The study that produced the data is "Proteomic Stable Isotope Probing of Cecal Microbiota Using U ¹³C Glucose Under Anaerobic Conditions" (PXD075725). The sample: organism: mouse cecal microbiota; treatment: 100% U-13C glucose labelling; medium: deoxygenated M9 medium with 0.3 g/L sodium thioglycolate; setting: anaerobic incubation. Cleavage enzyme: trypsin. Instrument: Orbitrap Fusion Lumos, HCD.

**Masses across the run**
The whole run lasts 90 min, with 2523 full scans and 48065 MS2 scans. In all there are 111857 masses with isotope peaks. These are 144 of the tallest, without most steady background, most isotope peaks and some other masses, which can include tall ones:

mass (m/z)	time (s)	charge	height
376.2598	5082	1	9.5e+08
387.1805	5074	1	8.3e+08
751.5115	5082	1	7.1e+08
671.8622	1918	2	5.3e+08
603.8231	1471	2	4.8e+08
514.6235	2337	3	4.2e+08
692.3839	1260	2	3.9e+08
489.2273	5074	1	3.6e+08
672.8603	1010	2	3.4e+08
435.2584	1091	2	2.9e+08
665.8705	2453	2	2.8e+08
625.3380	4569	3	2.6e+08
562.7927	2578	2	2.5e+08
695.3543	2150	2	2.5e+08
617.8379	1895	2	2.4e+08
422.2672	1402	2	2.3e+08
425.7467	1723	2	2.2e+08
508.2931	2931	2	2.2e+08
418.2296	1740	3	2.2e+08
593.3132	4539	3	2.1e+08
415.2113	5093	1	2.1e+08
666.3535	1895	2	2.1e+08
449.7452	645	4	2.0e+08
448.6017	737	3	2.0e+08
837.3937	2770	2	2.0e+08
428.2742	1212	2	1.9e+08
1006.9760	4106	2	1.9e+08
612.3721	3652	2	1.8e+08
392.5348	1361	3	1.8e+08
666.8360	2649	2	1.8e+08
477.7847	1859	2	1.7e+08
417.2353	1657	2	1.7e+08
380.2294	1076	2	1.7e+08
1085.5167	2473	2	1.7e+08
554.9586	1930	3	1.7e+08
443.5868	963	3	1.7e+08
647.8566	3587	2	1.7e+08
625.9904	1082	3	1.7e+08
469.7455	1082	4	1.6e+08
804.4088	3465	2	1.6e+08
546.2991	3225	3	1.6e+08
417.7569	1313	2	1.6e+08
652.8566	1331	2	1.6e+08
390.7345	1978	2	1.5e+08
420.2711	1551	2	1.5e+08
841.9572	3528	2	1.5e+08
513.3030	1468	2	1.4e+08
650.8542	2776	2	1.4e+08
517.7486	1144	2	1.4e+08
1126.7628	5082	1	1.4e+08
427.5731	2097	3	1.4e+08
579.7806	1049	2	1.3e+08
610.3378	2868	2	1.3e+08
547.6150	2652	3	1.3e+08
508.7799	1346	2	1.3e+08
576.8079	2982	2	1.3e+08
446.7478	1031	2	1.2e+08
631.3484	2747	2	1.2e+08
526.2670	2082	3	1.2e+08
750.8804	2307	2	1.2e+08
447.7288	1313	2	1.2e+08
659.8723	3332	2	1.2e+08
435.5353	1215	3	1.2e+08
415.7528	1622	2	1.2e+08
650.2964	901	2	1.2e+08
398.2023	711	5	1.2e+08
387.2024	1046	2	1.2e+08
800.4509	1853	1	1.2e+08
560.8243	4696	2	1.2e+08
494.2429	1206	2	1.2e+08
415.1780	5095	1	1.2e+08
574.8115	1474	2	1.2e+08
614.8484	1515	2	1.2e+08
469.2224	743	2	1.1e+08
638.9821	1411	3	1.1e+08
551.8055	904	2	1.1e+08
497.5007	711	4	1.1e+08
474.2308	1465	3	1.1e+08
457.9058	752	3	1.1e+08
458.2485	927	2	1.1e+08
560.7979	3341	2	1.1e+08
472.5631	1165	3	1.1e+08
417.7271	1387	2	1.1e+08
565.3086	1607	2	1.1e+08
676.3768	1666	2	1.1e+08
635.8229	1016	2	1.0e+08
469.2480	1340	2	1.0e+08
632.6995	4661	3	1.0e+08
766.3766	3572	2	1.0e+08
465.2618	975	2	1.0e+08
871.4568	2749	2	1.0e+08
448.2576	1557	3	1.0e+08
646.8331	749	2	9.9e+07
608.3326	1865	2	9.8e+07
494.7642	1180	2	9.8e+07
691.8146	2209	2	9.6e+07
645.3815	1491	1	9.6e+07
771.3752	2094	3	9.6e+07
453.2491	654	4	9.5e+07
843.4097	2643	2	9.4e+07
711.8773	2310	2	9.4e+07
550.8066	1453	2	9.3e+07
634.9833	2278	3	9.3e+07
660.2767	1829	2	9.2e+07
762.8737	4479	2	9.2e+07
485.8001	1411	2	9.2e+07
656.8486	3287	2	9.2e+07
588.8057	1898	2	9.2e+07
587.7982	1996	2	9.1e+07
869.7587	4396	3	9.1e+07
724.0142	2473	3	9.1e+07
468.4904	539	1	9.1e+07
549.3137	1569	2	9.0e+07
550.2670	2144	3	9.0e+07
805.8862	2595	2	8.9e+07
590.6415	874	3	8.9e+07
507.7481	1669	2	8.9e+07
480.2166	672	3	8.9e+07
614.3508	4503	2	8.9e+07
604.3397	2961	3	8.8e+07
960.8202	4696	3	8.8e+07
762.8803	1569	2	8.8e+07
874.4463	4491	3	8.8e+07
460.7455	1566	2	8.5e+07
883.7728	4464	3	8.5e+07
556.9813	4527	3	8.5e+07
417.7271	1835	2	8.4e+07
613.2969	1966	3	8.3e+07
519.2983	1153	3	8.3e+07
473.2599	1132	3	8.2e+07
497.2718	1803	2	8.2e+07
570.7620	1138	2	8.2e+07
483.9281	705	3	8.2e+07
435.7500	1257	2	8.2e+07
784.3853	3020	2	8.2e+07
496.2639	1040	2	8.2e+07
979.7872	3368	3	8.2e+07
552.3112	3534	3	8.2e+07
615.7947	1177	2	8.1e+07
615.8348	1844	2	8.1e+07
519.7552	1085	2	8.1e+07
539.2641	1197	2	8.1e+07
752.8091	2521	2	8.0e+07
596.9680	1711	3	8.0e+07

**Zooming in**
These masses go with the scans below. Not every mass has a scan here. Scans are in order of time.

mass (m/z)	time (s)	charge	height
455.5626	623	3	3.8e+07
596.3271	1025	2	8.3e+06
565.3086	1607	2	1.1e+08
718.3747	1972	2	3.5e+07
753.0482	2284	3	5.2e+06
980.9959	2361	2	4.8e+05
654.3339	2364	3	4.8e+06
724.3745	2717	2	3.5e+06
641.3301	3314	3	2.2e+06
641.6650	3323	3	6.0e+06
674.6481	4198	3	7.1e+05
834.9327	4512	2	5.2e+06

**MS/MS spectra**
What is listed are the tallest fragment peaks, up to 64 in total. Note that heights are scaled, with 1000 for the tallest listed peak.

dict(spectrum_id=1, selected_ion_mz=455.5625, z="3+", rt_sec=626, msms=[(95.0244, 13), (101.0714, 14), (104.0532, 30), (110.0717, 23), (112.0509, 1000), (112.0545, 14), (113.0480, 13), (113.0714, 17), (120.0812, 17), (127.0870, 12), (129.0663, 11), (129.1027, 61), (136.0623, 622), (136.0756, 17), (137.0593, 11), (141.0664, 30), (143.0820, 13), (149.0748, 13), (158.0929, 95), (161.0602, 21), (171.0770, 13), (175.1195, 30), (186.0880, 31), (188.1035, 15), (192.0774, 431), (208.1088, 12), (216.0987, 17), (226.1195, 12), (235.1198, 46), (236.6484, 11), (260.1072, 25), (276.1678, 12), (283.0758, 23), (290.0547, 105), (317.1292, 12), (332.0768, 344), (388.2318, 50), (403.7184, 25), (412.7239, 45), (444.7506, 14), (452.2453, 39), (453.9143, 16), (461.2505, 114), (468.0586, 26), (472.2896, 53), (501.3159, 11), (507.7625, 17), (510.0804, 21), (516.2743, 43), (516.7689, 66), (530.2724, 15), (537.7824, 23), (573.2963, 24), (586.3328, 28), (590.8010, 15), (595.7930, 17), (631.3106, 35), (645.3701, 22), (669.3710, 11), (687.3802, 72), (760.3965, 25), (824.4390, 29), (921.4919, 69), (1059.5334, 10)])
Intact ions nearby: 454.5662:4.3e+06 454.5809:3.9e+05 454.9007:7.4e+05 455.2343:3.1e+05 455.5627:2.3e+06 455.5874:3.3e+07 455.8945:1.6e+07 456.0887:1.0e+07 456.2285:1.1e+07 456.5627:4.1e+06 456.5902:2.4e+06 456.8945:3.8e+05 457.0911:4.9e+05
Fragment annotation:
y11-H2O++: 595.7930
a2: 129.1027
imm. M: 104.0532
ID: VGAATETEMKEAK 60%; else none of these 40%

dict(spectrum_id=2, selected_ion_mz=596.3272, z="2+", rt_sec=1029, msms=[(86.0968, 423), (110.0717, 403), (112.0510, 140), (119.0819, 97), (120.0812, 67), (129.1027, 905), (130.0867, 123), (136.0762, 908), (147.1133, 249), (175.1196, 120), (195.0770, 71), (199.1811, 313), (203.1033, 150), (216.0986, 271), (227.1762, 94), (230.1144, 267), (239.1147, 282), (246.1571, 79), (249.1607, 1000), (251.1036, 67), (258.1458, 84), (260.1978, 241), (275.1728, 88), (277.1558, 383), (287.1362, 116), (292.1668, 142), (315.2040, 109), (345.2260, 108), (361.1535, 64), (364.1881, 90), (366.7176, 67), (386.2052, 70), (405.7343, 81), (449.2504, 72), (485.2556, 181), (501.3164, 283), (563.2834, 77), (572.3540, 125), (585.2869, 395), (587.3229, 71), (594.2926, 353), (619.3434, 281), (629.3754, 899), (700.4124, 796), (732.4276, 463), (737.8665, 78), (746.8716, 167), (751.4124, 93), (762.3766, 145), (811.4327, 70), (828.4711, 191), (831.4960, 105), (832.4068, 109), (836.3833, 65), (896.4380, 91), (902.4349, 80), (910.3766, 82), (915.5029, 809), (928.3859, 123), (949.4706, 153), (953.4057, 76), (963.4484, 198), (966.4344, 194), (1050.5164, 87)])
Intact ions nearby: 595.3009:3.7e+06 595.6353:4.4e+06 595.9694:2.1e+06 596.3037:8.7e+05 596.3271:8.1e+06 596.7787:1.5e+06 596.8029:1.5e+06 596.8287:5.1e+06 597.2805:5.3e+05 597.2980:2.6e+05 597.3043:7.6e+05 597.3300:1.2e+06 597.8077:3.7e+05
Fragment annotation:
y1: 175.1196
y2: 246.1571
y3: 345.2260
y5: 501.3164
y6: 572.3540
y7: 629.3754
y8: 700.4124
y9: 828.4711
y10: 915.5029
b2: 277.1558
b3: 364.1881
b5: 563.2834
y10-H2O++: 449.2504
a2: 249.1607
parent-H2O++: 587.3229
int SQ: 216.0986
int YS: 251.1036
int SQA: 287.1362
imm. L/I: 86.0968
imm. Y: 136.0762
ID: LYSQAGAGVVAR 99%

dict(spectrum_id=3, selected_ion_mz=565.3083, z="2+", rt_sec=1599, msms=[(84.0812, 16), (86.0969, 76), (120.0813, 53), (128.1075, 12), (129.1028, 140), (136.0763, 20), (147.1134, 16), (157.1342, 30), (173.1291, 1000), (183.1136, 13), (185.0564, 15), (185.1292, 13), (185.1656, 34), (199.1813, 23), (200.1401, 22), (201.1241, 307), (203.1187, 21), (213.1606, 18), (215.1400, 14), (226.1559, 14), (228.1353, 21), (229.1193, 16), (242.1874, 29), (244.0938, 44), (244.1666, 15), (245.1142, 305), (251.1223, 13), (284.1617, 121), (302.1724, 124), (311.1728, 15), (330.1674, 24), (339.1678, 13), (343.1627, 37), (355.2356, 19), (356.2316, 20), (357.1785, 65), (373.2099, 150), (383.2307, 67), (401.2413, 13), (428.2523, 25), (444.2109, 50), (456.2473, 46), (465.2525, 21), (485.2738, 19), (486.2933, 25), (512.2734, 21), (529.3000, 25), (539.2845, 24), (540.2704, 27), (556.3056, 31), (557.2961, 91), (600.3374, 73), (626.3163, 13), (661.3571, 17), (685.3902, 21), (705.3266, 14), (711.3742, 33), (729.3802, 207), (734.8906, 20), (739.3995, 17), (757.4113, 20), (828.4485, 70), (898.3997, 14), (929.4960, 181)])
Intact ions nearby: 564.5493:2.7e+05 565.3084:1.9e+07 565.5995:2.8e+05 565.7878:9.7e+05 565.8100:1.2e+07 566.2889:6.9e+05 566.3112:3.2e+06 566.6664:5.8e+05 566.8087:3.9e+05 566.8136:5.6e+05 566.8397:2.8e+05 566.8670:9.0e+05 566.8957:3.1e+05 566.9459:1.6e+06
Fragment annotation:
y1: 147.1134
y3: 373.2099
b2: 242.1874
b4: 428.2523
b7: 757.4113
y1-H2O: 129.1028
b7-H2O: 739.3995
parent-H2O++: 556.3056
imm. K-NH3: 84.0812
imm. L/I: 86.0969
ID: KLEGVTEPEK 40%; else none of these 60%

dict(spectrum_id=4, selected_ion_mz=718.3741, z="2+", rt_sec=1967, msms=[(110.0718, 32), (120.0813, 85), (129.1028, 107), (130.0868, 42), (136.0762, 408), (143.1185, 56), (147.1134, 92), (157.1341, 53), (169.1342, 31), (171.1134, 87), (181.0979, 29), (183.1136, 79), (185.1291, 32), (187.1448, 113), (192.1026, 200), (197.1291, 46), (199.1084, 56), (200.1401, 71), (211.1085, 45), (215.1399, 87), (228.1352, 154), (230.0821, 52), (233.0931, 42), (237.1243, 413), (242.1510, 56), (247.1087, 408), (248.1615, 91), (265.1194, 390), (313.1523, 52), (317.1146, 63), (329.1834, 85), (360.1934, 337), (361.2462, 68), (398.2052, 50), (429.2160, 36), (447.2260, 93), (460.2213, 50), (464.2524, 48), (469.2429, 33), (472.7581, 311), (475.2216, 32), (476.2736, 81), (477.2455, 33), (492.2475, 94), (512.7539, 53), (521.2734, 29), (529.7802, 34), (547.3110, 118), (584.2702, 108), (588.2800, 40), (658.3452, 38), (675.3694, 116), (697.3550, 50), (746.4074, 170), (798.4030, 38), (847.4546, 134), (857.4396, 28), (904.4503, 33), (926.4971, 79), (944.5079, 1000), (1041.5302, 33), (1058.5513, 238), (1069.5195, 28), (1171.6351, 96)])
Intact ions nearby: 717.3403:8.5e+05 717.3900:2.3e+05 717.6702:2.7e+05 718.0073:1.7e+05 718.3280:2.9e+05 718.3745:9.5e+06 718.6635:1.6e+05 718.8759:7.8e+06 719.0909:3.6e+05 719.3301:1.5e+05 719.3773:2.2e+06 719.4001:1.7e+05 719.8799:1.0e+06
Fragment annotation:
y1: 147.1134
y2: 248.1615
y3: 361.2462
y4: 476.2736
y5: 547.3110
y6: 675.3694
y7: 746.4074
y8: 847.4546
y9: 944.5079
y9++: 472.7581
y10: 1058.5513
y10++: 529.7802
y11: 1171.6351
b2: 265.1194
b4: 492.2475
y1-H2O: 129.1028
y1-NH3: 130.0868
y6-NH3: 658.3452
y6-H2O++: 329.1834
y9-H2O: 926.4971
y10-NH3: 1041.5302
b2-H2O: 247.1087
b3-H2O: 360.1934
b4-NH3: 475.2216
a2: 237.1243
a4: 464.2524
int PT-CO: 171.1134
int PT-H2O: 181.0979
int TL-CO: 187.1448
int TL-H2O: 197.1291
int PT: 199.1084
int LN-CO: 200.1401
int TL: 215.1399
int LN: 228.1352
int NPT: 313.1523
int PTAQ: 398.2052
int PTAQA: 469.2429
int PTAQAD: 584.2702
imm. Y: 136.0762
ID: YTLNPTAQADLTK 99%

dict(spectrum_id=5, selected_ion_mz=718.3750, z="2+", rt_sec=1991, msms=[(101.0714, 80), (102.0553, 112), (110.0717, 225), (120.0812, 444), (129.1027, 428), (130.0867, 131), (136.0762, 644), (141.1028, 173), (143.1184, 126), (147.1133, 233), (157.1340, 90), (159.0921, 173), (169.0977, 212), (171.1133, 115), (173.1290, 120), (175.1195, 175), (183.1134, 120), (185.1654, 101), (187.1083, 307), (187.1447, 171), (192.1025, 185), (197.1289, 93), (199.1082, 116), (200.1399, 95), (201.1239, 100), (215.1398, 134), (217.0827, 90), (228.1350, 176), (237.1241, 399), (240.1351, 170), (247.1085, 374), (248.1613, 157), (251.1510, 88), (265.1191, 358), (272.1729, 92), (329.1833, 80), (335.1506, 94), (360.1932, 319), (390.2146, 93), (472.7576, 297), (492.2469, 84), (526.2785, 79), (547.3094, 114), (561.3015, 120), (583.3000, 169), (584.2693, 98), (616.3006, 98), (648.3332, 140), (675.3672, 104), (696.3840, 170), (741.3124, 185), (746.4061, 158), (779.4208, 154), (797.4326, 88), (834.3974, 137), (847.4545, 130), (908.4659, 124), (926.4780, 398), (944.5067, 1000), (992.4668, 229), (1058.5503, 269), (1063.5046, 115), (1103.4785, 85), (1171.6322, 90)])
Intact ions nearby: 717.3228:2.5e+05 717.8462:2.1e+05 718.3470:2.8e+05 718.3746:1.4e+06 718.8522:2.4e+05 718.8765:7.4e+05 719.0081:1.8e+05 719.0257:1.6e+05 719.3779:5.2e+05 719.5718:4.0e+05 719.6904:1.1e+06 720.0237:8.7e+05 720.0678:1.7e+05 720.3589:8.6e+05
Same precursor as scan 4 and at about the same time. Shared peaks include scan 4's y5, y6, y7, y8, y9, y9++, y10 and y11.
Fragment annotation:
y1: 147.1133
y2: 248.1613
y5: 547.3094
y6: 675.3672
y7: 746.4061
y8: 847.4545
y9: 944.5067
y9++: 472.7576
y10: 1058.5503
y11: 1171.6322
b2: 265.1191
b4: 492.2469
y1-H2O: 129.1027
y1-NH3: 130.0867
y6-H2O++: 329.1833
b2-H2O: 247.1085
b3-H2O: 360.1932
a2: 237.1241
int PT-CO: 171.1133
int TL-CO: 187.1447
int TL-H2O: 197.1289
int PT: 199.1082
int LN-CO: 200.1399
int TL: 215.1398
int LN: 228.1350
int PTAQAD: 584.2693
imm. Q: 101.0714
imm. Y: 136.0762
ID: YTLNPTAQADLTK 99%

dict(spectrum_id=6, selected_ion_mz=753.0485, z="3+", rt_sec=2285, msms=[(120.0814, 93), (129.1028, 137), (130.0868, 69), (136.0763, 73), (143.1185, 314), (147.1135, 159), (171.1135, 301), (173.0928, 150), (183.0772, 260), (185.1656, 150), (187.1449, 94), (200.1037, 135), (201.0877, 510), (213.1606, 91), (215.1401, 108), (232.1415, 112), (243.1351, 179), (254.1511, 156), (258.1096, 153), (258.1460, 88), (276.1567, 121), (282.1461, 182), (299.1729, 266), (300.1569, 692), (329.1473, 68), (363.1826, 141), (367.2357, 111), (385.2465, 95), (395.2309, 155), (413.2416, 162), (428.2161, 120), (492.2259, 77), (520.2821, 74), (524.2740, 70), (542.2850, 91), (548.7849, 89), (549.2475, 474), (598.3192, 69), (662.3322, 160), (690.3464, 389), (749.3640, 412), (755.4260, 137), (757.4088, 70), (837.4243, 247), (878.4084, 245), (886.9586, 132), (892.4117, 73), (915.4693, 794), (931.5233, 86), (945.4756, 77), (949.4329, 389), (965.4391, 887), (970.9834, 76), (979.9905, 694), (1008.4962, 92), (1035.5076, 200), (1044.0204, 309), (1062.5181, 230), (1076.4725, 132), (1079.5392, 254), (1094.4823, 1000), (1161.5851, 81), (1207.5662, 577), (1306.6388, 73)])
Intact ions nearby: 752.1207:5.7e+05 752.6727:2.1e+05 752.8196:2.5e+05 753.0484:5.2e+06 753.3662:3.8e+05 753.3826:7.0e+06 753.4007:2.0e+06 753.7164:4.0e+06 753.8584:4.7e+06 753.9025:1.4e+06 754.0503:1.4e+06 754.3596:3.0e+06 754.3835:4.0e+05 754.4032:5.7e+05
Fragment annotation:
y1: 147.1135
y2: 276.1567
y4: 520.2821
y7: 892.4117
y8: 949.4329
y9: 1062.5181
y10: 1161.5851
y13++: 757.4088
y14++: 837.4243
y15++: 886.9586
y16++: 915.4693
y17++: 979.9905
y18++: 1044.0204
y19++: 1079.5392
b2: 171.1135
b3: 299.1729
b4: 428.2161
b10++: 548.7849
b11++: 598.3192
y1-H2O: 129.1028
y1-NH3: 130.0868
y2-H2O: 258.1460
y17-H2O++: 970.9834
y18-NH3++: 1035.5076
b3-NH3: 282.1461
a2: 143.1185
int AQE: 329.1473
ID: VAQEGVC(cam)RPVVLGNEEMIEK 99%
Likely co-fragmented peptide: EAVIESESLGEMGR (2+), giving b2 201.0877, y2 232.1415, b3 300.1569, y3 363.1826, b4 413.2416, y4 492.2259, b5 542.2850, y5 549.2475, y6 662.3322, y7 749.3640, y8 878.4084, y9 965.4391, y10 1094.4823, y11 1207.5662, y12 1306.6388

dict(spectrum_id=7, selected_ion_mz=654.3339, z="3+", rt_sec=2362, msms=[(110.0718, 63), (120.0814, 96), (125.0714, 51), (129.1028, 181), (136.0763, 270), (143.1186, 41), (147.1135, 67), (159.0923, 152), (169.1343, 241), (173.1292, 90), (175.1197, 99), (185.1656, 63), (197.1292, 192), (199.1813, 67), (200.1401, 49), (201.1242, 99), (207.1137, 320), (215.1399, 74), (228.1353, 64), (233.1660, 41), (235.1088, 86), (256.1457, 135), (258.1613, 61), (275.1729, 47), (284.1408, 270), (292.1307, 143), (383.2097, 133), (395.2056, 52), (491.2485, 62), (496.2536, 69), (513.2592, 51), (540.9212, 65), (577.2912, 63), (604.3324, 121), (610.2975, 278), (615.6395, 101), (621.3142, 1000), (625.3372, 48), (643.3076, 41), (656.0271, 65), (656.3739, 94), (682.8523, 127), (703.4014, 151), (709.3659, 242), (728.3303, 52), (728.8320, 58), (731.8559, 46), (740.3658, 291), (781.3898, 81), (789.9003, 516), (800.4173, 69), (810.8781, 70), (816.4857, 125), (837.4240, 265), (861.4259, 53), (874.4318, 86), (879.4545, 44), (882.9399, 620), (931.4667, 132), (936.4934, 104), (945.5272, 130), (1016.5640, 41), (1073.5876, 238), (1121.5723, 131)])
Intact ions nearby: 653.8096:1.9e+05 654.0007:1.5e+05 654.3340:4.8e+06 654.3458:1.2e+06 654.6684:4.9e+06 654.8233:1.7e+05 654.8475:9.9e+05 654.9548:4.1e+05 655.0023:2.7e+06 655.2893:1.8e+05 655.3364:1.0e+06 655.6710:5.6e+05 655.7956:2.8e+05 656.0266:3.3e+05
Fragment annotation:
y1: 175.1197
y3: 395.2056
y4: 496.2536
y5: 610.2975
y6: 709.3659
y7: 837.4240
y8: 936.4934
y10: 1121.5723
y11++: 625.3372
y12++: 682.8523
y13++: 740.3658
y14++: 789.9003
y15++: 882.9399
y16++: 931.4667
y16+++: 621.3142
b2: 197.1292
b3: 383.2097
b9++: 513.2592
y13-NH3++: 731.8559
y14-NH3++: 781.3898
y15-NH3++: 874.4318
a2: 169.1343
int QV-CO: 200.1401
int QV: 228.1353
int PW-CO: 256.1457
int PW: 284.1408
imm. Y: 136.0763
imm. W: 159.0923
ID: VPWVDDKGQVQVNTGYR 99%
Likely co-fragmented peptide: AYGAELVLTDGAK (2+), giving y1 147.1135, b2 235.1088, y3 275.1729, b3 292.1307, y5 491.2485, y6 604.3324, y7 703.4014, y8 816.4857, y9 945.5272, y10 1016.5640, y11 1073.5876

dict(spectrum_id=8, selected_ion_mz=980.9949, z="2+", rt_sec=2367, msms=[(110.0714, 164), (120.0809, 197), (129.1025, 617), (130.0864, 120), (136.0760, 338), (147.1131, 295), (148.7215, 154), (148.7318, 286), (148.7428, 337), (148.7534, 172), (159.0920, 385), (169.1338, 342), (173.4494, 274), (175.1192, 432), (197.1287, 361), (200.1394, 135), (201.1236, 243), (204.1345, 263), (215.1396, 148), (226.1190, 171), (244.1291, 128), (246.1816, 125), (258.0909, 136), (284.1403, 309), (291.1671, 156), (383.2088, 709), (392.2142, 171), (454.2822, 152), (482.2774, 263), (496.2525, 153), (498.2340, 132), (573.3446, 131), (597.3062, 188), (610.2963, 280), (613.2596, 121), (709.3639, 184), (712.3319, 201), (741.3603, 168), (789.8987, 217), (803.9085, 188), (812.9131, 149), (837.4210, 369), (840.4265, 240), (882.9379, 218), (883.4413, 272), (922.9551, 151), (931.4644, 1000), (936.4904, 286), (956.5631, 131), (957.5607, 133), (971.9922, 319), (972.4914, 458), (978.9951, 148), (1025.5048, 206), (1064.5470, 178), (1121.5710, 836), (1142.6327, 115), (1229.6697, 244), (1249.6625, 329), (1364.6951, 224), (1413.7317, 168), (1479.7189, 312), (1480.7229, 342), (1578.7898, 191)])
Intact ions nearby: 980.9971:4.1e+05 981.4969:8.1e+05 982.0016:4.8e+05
Same neutral mass as scan 7, at another charge and at about the same time. The peaks in common include that scan's y5, y6, y7, y8, y10, y14++, y15++ and y16++.
Fragment annotation:
y1: 175.1192
y4: 496.2525
y5: 610.2963
y6: 709.3639
y7: 837.4210
y8: 936.4904
y9: 1064.5470
y10: 1121.5710
y11: 1249.6625
y12: 1364.6951
y13: 1479.7189
y14: 1578.7898
y14++: 789.8987
y15++: 882.9379
y16++: 931.4644
b2: 197.1287
b3: 383.2088
b4: 482.2774
b5: 597.3062
b6: 712.3319
b7: 840.4265
b9: 1025.5048
y16-NH3++: 922.9551
a2: 169.1338
a4: 454.2822
parent-H2O++: 971.9922
parent-NH3++: 972.4914
int DK: 244.1291
int PW: 284.1403
int PWVD: 498.2340
int PWVDD: 613.2596
int PWVDDK: 741.3603
imm. Y: 136.0760
imm. W: 159.0920
y15++ 13C: 883.4413
y13 13C: 1480.7229
ID: VPWVDDKGQVQVNTGYR 99%

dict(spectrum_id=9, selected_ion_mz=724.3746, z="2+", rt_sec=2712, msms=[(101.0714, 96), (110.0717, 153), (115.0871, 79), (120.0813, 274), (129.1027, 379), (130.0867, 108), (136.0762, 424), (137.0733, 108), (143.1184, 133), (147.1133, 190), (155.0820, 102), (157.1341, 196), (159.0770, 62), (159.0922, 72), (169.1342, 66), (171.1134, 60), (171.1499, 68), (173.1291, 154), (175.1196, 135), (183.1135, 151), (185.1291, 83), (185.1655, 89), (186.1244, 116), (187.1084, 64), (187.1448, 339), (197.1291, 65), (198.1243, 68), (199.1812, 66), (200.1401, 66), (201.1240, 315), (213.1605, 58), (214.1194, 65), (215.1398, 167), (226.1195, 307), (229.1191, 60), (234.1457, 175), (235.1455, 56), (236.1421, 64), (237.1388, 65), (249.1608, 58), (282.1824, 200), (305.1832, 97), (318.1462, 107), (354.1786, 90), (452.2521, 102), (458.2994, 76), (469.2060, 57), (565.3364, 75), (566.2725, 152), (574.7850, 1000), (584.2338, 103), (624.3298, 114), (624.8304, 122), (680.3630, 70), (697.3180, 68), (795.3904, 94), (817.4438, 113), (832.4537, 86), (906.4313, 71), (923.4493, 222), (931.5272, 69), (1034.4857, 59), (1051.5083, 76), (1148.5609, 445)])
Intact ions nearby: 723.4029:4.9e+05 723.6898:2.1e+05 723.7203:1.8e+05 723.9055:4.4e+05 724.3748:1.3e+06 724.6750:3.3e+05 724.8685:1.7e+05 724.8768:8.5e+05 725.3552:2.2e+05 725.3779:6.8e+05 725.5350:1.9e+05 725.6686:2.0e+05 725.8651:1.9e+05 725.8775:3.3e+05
Fragment annotation:
y1: 147.1133
y2: 234.1457
y3: 305.1832
y4: 452.2521
y5: 565.3364
y6: 680.3630
y7: 795.3904
y8: 923.4493
y9: 1051.5083
y10: 1148.5609
y10++: 574.7850
b2: 201.1240
y1-H2O: 129.1027
y1-NH3: 130.0867
y8-NH3: 906.4313
y9-NH3: 1034.4857
y10-NH3++: 566.2725
b2-H2O: 183.1135
b3-H2O: 282.1824
a2: 173.1291
int AS: 159.0770
int VP-CO: 169.1342
int SV: 187.1084
int VP: 197.1291
int PQ-CO: 198.1243
int PQ: 226.1195
int DI: 229.1191
int PQQ: 354.1786
int PQQD: 469.2060
int PQQDD: 584.2338
int PQQDDI: 697.3180
imm. Q: 101.0714
imm. F: 120.0813
ID: ISVPQQDDIFASK 99%

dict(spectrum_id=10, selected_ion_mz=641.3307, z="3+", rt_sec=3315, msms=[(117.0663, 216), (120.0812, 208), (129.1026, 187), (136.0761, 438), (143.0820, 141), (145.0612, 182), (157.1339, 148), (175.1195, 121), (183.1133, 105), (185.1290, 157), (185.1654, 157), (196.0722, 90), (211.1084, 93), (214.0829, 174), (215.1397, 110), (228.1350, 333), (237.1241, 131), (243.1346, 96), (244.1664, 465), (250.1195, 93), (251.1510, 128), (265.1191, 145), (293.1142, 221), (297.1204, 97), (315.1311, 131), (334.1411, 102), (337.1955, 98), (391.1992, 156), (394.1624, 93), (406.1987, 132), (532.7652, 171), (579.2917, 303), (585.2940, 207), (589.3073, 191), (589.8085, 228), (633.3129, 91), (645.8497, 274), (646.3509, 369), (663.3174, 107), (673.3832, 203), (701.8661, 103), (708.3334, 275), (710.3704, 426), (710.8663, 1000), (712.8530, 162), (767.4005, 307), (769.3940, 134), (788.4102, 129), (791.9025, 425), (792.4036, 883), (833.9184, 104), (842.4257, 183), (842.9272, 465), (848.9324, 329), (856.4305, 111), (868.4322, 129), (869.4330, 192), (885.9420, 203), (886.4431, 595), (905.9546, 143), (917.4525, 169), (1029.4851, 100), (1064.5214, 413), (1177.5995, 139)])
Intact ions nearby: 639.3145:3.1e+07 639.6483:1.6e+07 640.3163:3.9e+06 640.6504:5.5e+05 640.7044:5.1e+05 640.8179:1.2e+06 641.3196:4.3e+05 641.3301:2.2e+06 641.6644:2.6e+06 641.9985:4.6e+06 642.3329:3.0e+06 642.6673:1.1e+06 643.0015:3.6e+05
Fragment annotation:
y1: 175.1195
y12++: 663.3174
y13++: 712.8530
y14++: 769.3940
y15++: 833.9184
y16++: 869.4330
b2: 185.1290
a2: 157.1339
imm. F: 120.0812
ID: LAAEIVDAFNDQGGAFKR 90%

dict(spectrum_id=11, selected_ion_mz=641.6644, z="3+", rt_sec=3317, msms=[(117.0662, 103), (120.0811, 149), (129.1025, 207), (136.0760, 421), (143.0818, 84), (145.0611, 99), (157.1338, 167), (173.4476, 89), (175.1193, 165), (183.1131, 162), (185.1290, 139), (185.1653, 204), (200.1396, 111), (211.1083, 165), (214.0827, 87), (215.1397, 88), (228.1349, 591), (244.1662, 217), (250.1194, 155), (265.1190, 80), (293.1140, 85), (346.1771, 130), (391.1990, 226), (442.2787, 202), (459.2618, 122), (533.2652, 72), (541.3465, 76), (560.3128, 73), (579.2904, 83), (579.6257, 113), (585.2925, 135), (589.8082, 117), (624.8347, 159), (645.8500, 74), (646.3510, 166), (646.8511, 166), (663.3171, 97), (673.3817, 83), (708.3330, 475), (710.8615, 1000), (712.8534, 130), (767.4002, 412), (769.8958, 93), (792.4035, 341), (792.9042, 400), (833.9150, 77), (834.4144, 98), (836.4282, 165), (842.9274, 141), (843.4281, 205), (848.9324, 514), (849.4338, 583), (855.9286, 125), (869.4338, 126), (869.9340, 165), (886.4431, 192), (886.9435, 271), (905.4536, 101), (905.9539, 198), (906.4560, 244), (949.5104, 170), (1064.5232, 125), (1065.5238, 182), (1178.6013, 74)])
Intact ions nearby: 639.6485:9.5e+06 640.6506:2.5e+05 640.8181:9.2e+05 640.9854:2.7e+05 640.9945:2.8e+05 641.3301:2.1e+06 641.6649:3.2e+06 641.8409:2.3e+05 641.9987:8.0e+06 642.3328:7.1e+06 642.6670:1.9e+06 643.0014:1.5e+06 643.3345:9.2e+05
Fragment annotation:
y1: 175.1193
y12++: 663.3171
y13++: 712.8534
y15++: 833.9150
y16++: 869.4338
b2: 185.1290
a2: 157.1338
imm. F: 120.0811
y15++ 13C: 834.4144
y16++ 13C: 869.9340
ID: LAAEIVDAFNDQGGAFKR at M+1 65%; else none of these 35%

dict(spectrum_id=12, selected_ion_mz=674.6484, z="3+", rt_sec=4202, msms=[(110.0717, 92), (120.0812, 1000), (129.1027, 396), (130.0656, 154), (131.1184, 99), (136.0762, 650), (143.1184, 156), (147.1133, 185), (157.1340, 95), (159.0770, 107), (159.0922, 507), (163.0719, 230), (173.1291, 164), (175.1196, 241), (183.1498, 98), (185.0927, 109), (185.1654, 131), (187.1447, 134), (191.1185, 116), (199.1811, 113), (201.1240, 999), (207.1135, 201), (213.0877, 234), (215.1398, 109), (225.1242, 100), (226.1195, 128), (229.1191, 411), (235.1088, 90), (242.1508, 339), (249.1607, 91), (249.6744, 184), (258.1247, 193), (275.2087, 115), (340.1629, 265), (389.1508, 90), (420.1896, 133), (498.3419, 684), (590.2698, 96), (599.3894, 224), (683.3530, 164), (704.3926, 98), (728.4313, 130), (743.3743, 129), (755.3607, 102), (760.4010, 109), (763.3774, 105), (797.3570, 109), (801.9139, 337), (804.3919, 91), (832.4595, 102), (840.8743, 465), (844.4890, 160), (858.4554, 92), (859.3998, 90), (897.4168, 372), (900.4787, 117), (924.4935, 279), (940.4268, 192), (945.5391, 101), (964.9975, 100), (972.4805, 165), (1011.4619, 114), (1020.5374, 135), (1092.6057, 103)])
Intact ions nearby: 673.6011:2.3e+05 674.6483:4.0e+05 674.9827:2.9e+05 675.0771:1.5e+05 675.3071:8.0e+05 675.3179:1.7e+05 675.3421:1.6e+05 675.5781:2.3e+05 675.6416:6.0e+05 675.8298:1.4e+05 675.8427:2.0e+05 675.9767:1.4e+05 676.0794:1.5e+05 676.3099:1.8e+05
Fragment annotation:
y1: 175.1196
y4: 498.3419
y4++: 249.6744
y5: 599.3894
y6: 728.4313
y8: 900.4787
y13++: 797.3570
y14++: 840.8743
y15++: 897.4168
b2: 229.1191
a2: 201.1240
imm. Y: 136.0762
ID: DLLSTYEYDGDETPIIR with a sodium ion in place of a proton (+21.982 Da) (unlocalised) 90%

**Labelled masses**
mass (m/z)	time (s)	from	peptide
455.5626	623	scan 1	VGAATETEMKEAK (uncertain)
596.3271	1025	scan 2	LYSQAGAGVVAR
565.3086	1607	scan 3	KLEGVTEPEK (only a guess)
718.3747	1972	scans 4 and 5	YTLNPTAQADLTK
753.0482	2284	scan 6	VAQEGVC(cam)RPVVLGNEEMIEK
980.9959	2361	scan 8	VPWVDDKGQVQVNTGYR
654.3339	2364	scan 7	VPWVDDKGQVQVNTGYR
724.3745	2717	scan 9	ISVPQQDDIFASK
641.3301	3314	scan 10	LAAEIVDAFNDQGGAFKR
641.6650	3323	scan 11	LAAEIVDAFNDQGGAFKR at M+1 (uncertain)
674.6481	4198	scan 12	DLLSTYEYDGDETPIIR + a sodium ion in place of a proton (+21.982 Da) (site open)
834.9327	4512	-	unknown